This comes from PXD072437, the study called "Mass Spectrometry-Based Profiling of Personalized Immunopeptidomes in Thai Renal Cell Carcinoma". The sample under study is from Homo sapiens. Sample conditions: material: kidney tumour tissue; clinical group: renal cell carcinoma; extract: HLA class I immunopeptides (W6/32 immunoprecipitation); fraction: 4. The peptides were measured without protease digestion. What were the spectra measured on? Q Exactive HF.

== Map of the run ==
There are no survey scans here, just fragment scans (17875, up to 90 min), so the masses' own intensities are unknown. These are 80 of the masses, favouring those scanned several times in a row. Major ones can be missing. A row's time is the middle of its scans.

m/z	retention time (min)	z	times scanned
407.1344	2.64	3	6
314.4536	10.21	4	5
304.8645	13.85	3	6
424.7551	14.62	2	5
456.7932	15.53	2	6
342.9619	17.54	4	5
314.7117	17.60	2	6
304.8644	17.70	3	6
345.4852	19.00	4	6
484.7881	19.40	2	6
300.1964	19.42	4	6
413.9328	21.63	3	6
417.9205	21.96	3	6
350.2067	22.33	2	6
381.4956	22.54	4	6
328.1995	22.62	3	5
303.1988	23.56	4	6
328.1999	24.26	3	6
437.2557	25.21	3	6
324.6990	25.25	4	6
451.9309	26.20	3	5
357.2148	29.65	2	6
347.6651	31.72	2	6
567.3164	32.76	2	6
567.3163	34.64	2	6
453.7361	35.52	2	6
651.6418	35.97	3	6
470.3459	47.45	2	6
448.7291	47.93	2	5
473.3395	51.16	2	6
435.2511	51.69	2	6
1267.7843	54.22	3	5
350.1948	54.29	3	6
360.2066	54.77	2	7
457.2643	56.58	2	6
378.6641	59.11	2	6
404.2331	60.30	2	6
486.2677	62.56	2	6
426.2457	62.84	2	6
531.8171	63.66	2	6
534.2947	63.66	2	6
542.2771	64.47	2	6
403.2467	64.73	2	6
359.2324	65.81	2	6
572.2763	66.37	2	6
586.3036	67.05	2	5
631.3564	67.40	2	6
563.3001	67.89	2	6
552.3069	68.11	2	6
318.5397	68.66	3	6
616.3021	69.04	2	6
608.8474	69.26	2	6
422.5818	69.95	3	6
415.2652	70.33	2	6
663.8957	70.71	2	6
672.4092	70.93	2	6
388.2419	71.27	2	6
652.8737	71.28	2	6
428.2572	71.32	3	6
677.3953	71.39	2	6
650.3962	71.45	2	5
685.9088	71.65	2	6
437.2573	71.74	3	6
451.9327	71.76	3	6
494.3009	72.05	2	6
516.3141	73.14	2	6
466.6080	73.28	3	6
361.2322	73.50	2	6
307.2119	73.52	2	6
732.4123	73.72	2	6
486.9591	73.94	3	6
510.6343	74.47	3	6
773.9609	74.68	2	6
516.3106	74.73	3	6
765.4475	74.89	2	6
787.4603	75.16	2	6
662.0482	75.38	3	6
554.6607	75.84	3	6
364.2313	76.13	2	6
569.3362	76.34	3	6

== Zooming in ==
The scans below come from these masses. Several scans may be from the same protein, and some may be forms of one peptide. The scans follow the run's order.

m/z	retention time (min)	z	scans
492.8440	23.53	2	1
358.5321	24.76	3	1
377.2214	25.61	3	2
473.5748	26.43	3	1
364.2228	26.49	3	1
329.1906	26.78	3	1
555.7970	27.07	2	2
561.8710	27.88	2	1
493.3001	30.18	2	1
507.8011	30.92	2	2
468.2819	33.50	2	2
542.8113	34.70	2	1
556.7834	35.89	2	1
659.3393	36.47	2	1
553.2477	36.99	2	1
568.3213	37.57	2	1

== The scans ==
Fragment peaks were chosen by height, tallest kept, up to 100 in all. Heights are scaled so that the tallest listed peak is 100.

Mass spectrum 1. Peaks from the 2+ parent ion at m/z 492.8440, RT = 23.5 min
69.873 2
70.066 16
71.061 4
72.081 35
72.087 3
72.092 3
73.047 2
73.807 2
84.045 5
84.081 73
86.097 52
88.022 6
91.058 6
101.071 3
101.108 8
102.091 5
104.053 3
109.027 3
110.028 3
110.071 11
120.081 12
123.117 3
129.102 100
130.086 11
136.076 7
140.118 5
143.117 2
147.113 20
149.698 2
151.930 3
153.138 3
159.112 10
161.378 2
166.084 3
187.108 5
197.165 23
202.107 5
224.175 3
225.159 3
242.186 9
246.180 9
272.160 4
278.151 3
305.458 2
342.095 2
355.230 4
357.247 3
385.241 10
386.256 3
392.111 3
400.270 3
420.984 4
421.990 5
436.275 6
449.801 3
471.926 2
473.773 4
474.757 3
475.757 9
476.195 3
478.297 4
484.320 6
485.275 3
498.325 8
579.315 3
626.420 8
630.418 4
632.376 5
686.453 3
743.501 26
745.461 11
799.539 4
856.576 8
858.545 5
Candidates:
1. KILSALIVK [near certain]
Fragment annotation: 147.11 is y1, 246.18 is y2, 630.42 is y6, 743.50 is y7, 856.58 is y8, 242.19 is b2, 626.42 is b6, 129.10 is y1-H2O, 130.09 is y1-NH3, 224.18 is b2-H2O, 225.16 is b2-NH3, 101.11 is a1, 272.16 is int LSA, 385.24 is int ILSA, 72.08 is immonium V, 84.08 is immonium K-NH3, 86.10 is immonium L/I

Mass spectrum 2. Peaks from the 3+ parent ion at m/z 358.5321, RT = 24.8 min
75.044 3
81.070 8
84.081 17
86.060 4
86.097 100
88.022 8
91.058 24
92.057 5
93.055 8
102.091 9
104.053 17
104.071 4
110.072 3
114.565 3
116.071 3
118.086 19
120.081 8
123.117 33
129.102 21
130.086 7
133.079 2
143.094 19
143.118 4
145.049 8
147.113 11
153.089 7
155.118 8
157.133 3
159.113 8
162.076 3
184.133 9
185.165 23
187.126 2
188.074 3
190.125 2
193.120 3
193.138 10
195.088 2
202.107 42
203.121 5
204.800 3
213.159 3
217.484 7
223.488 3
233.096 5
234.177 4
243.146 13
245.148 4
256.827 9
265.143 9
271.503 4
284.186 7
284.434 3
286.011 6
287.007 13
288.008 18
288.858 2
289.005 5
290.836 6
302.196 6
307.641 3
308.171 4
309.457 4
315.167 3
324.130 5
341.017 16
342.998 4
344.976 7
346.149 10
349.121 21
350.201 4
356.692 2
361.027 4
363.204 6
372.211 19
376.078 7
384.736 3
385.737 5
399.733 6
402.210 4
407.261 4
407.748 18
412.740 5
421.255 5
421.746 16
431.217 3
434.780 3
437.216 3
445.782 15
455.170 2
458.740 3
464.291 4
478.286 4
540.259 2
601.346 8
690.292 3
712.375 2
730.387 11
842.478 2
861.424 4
Candidates:
1. LVMEGHLFK [very likely]
Fragment annotation: 147.11 is y1, 407.26 is y3, 601.35 is y5, 730.39 is y6, 861.42 is y7, 431.22 is y7^2, 213.16 is b2, 129.10 is y1-H2O, 130.09 is y1-NH3, 712.38 is y6-H2O, 356.69 is y6-H2O^2, 185.17 is a2, 308.17 is int GHL, 324.13 is int EGH, 437.22 is int EGHL, 455.17 is int MEGH, 84.08 is immonium K-NH3, 86.10 is immonium L/I, 104.05 is immonium M, 110.07 is immonium H, 120.08 is immonium F

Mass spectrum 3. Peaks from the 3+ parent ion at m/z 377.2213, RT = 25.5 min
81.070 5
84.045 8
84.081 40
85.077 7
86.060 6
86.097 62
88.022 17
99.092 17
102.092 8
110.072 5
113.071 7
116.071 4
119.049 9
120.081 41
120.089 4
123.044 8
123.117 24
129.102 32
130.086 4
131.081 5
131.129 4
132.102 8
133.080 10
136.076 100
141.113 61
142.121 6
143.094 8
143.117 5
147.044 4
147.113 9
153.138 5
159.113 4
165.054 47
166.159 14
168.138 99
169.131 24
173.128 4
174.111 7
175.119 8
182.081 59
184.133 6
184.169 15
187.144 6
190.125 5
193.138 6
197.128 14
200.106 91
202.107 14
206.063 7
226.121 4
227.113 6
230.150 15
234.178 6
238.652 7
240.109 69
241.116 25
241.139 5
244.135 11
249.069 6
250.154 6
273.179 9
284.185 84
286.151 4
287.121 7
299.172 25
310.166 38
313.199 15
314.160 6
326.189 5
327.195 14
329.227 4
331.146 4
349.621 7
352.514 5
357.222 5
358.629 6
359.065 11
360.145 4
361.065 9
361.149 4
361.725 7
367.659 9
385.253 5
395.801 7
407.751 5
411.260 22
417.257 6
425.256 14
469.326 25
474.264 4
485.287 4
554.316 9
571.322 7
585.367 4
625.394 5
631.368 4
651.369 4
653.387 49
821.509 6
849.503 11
Candidates:
1. FLRHVPVVY [very likely]
Fragment annotation: 182.08 is y1, 417.26 is b3, 554.32 is b4, 653.39 is b5, 327.20 is b5^2, 849.50 is b7, 425.26 is b7^2, 821.51 is a7, 86.10 is immonium L/I, 110.07 is immonium H, 120.08 is immonium F, 136.08 is immonium Y

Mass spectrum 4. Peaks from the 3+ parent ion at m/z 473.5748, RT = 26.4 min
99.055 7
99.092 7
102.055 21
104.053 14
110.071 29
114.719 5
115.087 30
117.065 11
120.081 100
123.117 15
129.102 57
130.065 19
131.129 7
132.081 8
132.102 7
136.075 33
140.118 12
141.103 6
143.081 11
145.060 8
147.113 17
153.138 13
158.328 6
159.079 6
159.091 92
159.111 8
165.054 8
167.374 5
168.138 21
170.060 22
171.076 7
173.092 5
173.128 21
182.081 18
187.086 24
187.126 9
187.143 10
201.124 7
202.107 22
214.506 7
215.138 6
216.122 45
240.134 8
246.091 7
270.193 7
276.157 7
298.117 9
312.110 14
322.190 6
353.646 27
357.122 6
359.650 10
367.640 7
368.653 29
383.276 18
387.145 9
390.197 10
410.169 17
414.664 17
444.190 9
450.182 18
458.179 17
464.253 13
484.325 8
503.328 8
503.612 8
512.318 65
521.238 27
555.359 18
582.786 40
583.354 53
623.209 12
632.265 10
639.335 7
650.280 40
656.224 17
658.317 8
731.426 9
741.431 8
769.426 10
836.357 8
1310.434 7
Candidates:
1. RILEAWEMNEK [near certain]
Fragment annotation: 147.11 is y1, 276.16 is y2, 390.20 is y3, 521.24 is y4, 650.28 is y5, 836.36 is y6, 270.19 is b2, 383.28 is b3, 512.32 is b4, 583.35 is b5, 769.43 is b6, 129.10 is y1-H2O, 187.09 is y3-NH3^2, 632.27 is y5-H2O, 410.17 is y6-NH3^2, 484.33 is a4, 555.36 is a5, 102.06 is immonium E, 104.05 is immonium M, 159.09 is immonium W

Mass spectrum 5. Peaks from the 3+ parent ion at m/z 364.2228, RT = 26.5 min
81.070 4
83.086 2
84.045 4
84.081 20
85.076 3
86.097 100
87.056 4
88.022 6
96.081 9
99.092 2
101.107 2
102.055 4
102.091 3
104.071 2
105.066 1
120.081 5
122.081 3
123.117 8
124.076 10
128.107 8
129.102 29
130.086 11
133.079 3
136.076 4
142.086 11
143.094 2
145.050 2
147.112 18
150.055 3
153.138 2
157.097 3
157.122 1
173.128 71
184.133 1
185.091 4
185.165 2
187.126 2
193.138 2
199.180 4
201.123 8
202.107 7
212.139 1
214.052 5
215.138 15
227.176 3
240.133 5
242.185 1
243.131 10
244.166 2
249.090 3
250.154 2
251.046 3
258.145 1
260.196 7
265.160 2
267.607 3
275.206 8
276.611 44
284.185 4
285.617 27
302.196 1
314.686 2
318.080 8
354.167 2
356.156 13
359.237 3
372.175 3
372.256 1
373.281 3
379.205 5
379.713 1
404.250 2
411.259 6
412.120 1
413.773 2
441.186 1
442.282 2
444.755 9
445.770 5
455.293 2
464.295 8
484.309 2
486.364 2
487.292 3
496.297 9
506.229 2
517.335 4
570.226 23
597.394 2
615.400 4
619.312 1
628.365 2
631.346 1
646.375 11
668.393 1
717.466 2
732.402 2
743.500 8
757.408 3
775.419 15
Candidates:
1. VTM[+15.9949]KEILLK [near certain]
Fragment annotation: 147.11 is y1, 260.20 is y2, 373.28 is y3, 486.36 is y4, 615.40 is y5, 743.50 is y6, 372.26 is y6^2, 445.77 is y7^2, 496.30 is y8^2, 201.12 is b2, 129.10 is y1-H2O, 130.09 is y1-NH3, 242.19 is y2-H2O, 597.39 is y5-H2O, 413.77 is y7-CH4SO^2, 464.30 is y8-CH4SO^2, 487.29 is y8-H2O^2, 173.13 is a2, 484.31 is int KEIL, 506.23 is int TM[+15.9949]KE, 84.05 is immonium E-H2O, 84.08 is immonium K-NH3, 86.10 is immonium L/I, 101.11 is immonium K, 102.06 is immonium E

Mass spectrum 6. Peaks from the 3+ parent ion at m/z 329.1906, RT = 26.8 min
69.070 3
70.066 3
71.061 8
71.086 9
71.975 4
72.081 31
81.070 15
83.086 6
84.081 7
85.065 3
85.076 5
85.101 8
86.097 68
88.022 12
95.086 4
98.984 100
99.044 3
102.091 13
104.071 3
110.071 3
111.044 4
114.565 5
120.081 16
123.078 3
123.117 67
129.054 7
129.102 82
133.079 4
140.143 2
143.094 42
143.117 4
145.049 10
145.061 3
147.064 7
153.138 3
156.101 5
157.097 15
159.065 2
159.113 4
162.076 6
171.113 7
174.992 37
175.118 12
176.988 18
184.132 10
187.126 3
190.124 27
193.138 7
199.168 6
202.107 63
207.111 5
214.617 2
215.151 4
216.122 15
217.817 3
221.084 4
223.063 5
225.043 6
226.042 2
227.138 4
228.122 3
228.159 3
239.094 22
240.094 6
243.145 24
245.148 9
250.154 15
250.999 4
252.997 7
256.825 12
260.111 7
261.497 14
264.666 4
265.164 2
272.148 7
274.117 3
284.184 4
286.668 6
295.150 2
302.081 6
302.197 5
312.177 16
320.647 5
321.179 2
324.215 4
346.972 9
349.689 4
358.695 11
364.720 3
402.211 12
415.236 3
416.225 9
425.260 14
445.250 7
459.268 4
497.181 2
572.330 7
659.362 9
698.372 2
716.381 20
Candidates:
1. GVLGSFIHR [near certain]
Fragment annotation: 175.12 is y1, 312.18 is y2, 425.26 is y3, 572.33 is y4, 286.67 is y4^2, 659.36 is y5, 716.38 is y6, 358.70 is y6^2, 415.24 is y7^2, 157.10 is b2, 295.15 is y2-NH3, 321.18 is y5-H2O^2, 698.37 is y6-H2O, 349.69 is y6-H2O^2, 129.10 is a2, 72.08 is immonium V, 86.10 is immonium L/I, 110.07 is immonium H, 120.08 is immonium F

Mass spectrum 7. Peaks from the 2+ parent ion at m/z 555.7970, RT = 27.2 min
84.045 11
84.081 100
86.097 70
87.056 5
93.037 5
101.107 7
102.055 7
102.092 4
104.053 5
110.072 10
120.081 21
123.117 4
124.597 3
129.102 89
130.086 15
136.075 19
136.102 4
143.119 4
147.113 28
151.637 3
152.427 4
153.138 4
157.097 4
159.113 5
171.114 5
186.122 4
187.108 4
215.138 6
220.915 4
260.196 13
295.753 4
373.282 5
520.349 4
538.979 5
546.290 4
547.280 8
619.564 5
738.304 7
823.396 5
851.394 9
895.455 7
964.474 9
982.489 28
Candidates:
1. KSMDEFLLK [near certain]
Fragment annotation: 147.11 is y1, 260.20 is y2, 373.28 is y3, 520.35 is y4, 895.46 is y7, 982.49 is y8, 738.30 is b6, 851.39 is b7, 964.47 is b8, 129.10 is y1-H2O, 130.09 is y1-NH3, 101.11 is a1, 823.40 is a7, 547.28 is p-NH3^2, 84.05 is immonium E-H2O, 84.08 is immonium K-NH3, 86.10 is immonium L/I, 102.06 is immonium E, 104.05 is immonium M, 120.08 is immonium F

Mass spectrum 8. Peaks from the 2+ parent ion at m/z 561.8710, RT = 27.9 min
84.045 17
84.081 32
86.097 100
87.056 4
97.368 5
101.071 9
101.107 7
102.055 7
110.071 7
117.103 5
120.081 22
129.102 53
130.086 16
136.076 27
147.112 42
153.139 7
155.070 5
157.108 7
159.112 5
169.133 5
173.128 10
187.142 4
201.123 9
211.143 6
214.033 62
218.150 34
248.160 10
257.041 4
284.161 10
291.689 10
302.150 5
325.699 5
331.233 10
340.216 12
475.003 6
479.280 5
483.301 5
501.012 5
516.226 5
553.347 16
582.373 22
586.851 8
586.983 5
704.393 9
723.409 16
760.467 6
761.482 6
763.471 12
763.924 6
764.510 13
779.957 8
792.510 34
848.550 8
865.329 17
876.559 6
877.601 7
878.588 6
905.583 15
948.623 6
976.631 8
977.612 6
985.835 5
Candidates:
1. RVNIVPILAK [near certain]
Fragment annotation: 147.11 is y1, 218.15 is y2, 331.23 is y3, 483.30 is b4, 582.37 is b5, 291.69 is b5^2, 340.22 is b6^2, 792.51 is b7, 905.58 is b8, 976.63 is b9, 129.10 is y1-H2O, 130.09 is y1-NH3, 201.12 is y2-NH3, 764.51 is a7, 877.60 is a8, 84.08 is immonium K-NH3, 86.10 is immonium L/I, 87.06 is immonium N, 101.11 is immonium K

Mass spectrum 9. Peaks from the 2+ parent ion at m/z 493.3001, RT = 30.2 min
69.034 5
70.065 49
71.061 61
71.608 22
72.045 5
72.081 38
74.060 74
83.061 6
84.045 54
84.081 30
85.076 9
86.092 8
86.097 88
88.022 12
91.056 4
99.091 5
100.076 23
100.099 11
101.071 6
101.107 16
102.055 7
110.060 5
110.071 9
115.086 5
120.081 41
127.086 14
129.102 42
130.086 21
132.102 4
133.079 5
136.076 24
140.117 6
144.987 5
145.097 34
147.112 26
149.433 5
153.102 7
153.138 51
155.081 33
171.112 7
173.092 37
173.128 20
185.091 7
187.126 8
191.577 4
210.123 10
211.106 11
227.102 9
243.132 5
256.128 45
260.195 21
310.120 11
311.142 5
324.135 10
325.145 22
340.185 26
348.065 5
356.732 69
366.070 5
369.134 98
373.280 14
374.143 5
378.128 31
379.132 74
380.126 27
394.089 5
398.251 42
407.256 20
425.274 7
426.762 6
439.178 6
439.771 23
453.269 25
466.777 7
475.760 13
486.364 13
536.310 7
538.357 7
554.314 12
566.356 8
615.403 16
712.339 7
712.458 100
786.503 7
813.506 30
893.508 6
Candidates:
1. ATTPELLLK [near certain]
Fragment annotation: 147.11 is y1, 260.20 is y2, 373.28 is y3, 486.36 is y4, 615.40 is y5, 712.46 is y6, 356.73 is y6^2, 813.51 is y7, 407.26 is y7^2, 173.09 is b2, 129.10 is y1-H2O, 130.09 is y1-NH3, 398.25 is y7-H2O^2, 155.08 is b2-H2O, 256.13 is b3-H2O, 145.10 is a2, 340.19 is int PEL, 453.27 is int PELL, 566.36 is int PELLL, 70.07 is immonium P, 74.06 is immonium T, 84.05 is immonium E-H2O, 84.08 is immonium K-NH3, 86.10 is immonium L/I, 101.11 is immonium K, 102.06 is immonium E

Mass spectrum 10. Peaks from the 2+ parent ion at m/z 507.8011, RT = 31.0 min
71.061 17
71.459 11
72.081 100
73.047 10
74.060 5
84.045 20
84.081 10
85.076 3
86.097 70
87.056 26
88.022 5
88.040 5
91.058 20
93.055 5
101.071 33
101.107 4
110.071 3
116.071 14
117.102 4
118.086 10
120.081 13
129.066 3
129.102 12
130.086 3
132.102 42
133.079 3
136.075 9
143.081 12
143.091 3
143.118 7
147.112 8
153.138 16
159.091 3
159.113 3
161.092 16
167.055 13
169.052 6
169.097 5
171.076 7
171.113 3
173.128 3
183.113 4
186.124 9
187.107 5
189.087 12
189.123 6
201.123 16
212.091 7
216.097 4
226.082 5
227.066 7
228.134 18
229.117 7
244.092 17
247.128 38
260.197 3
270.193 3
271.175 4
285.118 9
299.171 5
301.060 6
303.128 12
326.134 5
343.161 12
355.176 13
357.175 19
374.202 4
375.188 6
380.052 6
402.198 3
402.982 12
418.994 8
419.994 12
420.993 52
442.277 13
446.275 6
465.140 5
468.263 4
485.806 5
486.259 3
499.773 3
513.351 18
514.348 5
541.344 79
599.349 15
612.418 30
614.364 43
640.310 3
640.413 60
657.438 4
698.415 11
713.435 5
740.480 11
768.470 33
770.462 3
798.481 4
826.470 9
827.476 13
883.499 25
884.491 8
Candidates:
1. RLTAVVQDL [likely]
Fragment annotation: 132.10 is y1, 247.13 is y2, 375.19 is y3, 270.19 is b2, 442.28 is b4, 541.34 is b5, 271.18 is b5^2, 640.41 is b6, 768.47 is b7, 883.50 is b8, 229.12 is y2-H2O, 357.18 is y3-H2O, 513.35 is a5, 612.42 is a6, 740.48 is a7, 343.16 is int VQD, 72.08 is immonium V, 74.06 is immonium T, 84.05 is immonium Q-NH3, 86.10 is immonium L/I, 88.04 is immonium D, 101.07 is immonium Q

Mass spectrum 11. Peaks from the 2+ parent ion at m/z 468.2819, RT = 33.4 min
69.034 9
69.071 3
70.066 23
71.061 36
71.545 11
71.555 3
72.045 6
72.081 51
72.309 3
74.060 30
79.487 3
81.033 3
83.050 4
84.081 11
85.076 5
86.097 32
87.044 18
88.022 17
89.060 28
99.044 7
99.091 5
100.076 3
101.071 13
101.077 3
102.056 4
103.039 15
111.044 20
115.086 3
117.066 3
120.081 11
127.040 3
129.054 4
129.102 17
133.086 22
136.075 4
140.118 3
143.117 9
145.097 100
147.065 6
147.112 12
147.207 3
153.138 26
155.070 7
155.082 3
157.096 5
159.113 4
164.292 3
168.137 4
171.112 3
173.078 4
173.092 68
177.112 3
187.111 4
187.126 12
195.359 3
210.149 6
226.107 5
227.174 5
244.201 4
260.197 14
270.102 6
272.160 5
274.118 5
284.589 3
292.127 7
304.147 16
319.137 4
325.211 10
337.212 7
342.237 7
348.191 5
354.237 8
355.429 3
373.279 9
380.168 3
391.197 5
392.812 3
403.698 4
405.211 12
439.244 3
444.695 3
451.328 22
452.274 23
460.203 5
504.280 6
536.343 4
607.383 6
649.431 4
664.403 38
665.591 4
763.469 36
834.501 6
Candidates:
1. TAVGSFILK [near certain]
Fragment annotation: 147.11 is y1, 260.20 is y2, 373.28 is y3, 607.38 is y5, 664.40 is y6, 763.47 is y7, 834.50 is y8, 173.09 is b2, 272.16 is b3, 129.10 is y1-H2O, 155.08 is b2-H2O, 74.06 is a1, 145.10 is a2, 143.12 is int AV-CO, 157.10 is int VG, 171.11 is int AV, 227.17 is int IL, 274.12 is int GSF-H2O, 292.13 is int GSF, 348.19 is int SFI, 391.20 is int VGSF, 405.21 is int GSFI, 72.08 is immonium V, 84.08 is immonium K-NH3, 86.10 is immonium L/I, 120.08 is immonium F

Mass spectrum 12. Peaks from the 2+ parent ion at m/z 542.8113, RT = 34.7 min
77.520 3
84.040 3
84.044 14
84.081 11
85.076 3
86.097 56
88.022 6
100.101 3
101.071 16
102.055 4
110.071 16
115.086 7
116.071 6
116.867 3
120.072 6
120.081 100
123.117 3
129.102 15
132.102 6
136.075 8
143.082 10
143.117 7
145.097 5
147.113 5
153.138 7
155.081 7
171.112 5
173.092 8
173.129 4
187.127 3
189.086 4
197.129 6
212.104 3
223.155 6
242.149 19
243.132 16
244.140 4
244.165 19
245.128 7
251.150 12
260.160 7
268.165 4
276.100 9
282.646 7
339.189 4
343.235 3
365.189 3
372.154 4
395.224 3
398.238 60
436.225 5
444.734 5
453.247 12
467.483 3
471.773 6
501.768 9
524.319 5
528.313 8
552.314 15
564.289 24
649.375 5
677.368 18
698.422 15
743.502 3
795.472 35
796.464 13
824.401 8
Candidates:
1. AAFPGLGQVPK [near certain]
Fragment annotation: 147.11 is y1, 244.17 is y2, 343.24 is y3, 528.31 is y5, 698.42 is y7, 795.47 is y8, 398.24 is y8^2, 471.77 is y9^2, 143.08 is b2, 129.10 is y1-H2O, 115.09 is a2, 143.12 is int GL-CO, 155.08 is int PG, 171.11 is int GL, 197.13 is int VP, 245.13 is int FP, 268.17 is int PGL, 453.25 is int PGLGQ, 552.31 is int PGLGQV, 84.04 is immonium Q-NH3, 84.08 is immonium K-NH3, 86.10 is immonium L/I, 101.07 is immonium Q, 120.08 is immonium F

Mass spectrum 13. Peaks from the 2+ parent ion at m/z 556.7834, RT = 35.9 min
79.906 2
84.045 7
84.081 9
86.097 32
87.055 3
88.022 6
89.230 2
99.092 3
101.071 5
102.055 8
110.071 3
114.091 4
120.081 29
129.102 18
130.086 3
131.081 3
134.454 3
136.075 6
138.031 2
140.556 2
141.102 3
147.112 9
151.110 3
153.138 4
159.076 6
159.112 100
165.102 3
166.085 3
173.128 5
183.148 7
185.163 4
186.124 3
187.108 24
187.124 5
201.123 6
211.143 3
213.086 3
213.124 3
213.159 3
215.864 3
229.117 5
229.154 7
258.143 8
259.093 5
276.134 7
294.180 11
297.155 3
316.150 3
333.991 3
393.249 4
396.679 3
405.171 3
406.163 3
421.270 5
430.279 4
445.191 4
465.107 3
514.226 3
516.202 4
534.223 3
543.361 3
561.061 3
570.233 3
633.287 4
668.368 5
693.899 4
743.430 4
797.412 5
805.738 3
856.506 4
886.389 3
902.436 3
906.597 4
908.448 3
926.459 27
Candidates:
1. SVEEFQVFK [near certain]
Fragment annotation: 147.11 is y1, 294.18 is y2, 393.25 is y3, 668.37 is y5, 797.41 is y6, 926.46 is y7, 187.11 is b2, 316.15 is b3, 445.19 is b4, 129.10 is y1-H2O, 130.09 is y1-NH3, 908.45 is y7-H2O, 159.11 is a2, 201.12 is int VE-CO, 229.12 is int VE, 259.09 is int EE, 276.13 is int FQ, 84.05 is immonium E-H2O, 84.08 is immonium K-NH3, 101.07 is immonium Q, 102.06 is immonium E, 120.08 is immonium F

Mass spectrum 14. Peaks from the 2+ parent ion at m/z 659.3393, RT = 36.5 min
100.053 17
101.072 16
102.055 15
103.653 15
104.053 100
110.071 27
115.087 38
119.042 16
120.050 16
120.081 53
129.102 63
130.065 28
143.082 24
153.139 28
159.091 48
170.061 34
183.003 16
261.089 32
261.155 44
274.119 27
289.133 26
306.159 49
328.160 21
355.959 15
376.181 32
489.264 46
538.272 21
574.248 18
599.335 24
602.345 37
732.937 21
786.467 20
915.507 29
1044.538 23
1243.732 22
Candidates:
1. AAMEEALILDNK [near certain]
Fragment annotation: 261.16 is y2, 376.18 is y3, 489.26 is y4, 602.35 is y5, 786.47 is y7, 915.51 is y8, 1044.54 is y9, 143.08 is b2, 274.12 is b3, 129.10 is y1-H2O, 115.09 is a2, 102.06 is immonium E, 104.05 is immonium M

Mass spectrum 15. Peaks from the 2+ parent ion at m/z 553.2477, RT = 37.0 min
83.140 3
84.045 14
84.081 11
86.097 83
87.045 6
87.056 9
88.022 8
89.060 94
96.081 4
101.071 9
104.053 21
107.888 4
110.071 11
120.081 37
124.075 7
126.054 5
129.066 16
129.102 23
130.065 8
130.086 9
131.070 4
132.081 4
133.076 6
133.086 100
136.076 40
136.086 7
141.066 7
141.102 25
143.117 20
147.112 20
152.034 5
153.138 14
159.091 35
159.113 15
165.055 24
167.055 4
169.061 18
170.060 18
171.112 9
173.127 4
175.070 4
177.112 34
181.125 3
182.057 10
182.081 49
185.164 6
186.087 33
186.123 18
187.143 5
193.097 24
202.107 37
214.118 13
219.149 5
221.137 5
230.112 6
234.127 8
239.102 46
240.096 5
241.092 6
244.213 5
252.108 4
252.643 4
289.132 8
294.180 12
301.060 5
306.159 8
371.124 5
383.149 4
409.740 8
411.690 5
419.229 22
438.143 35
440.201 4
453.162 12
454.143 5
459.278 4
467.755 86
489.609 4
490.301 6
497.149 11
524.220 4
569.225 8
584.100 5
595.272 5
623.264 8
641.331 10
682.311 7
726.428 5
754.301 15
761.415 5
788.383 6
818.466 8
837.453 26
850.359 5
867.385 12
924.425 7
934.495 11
Candidates:
1. GQWNHMLGY [toss-up]
Fragment annotation: 182.08 is y1, 239.10 is y2, 186.09 is b2, 623.26 is b5, 754.30 is b6, 867.39 is b7, 924.43 is b8, 169.06 is b2-NH3, 850.36 is b7-NH3, 595.27 is a5, 383.15 is int NHM, 569.23 is int WNHM, 84.05 is immonium Q-NH3, 86.10 is immonium L/I, 87.06 is immonium N, 101.07 is immonium Q, 104.05 is immonium M, 110.07 is immonium H, 136.08 is immonium Y, 159.09 is immonium W

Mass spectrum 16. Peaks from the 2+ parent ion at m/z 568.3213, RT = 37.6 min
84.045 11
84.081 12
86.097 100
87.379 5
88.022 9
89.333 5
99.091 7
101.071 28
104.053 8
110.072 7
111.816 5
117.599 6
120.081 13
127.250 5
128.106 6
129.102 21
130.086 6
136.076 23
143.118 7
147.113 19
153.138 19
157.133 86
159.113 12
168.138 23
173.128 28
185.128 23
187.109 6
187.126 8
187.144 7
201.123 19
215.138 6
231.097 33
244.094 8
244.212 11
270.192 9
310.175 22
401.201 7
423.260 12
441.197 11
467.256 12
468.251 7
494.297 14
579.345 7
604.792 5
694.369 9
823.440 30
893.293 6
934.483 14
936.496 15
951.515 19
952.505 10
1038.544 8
Candidates:
1. ALQDTLALYK [near certain]
Fragment annotation: 147.11 is y1, 310.18 is y2, 423.26 is y3, 494.30 is y4, 951.52 is y8, 185.13 is b2, 129.10 is y1-H2O, 130.09 is y1-NH3, 934.48 is y8-NH3, 467.26 is y8-H2O^2, 157.13 is a2, 187.14 is int TL-CO, 215.14 is int TL, 244.09 is int QD, 401.20 is int DTLA, 84.05 is immonium Q-NH3, 84.08 is immonium K-NH3, 86.10 is immonium L/I, 101.07 is immonium Q, 136.08 is immonium Y

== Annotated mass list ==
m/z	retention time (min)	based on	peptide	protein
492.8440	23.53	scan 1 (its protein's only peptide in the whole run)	KILSALIVK	MIGA1 (rests on one peptide)
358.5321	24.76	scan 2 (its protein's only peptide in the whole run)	LVMEGHLFK	ACAP1 (rests on one peptide)
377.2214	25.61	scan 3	FLRHVPVVY	DYNC1H1
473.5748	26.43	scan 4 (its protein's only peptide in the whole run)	RILEAWEMNEK	PPP6R3 (rests on one peptide)
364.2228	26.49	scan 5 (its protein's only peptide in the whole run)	VTM[+15.9949]KEILLK	MAPKAP1 (rests on one peptide)
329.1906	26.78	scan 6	GVLGSFIHR	VPS33A
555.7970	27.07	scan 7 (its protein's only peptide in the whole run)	KSMDEFLLK	MYO9A (rests on one peptide)
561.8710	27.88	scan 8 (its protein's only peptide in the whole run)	RVNIVPILAK	SEPTIN4 (rests on one peptide)
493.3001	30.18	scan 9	ATTPELLLK	DYNC1H1
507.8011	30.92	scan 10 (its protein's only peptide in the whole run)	RLTAVVQDL (uncertain)	BICD1, if the peptide is right (rests on one peptide)
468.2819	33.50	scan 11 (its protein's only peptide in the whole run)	TAVGSFILK	ANAPC4 (rests on one peptide)
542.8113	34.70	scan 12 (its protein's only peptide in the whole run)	AAFPGLGQVPK	SNAI1 (rests on one peptide)
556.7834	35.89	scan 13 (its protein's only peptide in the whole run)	SVEEFQVFK	MTERF4 (rests on one peptide)
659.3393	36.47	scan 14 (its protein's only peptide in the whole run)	AAMEEALILDNK	SPTAN1 (rests on one peptide)
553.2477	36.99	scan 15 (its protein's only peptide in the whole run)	GQWNHMLGY (uncertain)	FAM120A, if the peptide is right (rests on one peptide)
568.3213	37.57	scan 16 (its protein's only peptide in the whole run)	ALQDTLALYK	SPTBN1 (rests on one peptide)

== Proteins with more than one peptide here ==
- Scans 3 and 9: 2 peptides of Cytoplasmic dynein 1 heavy chain 1 (DYNC1H1, Q14204). These scans cover residues 2625-2633 and 2727-2735 of its 4646 residues.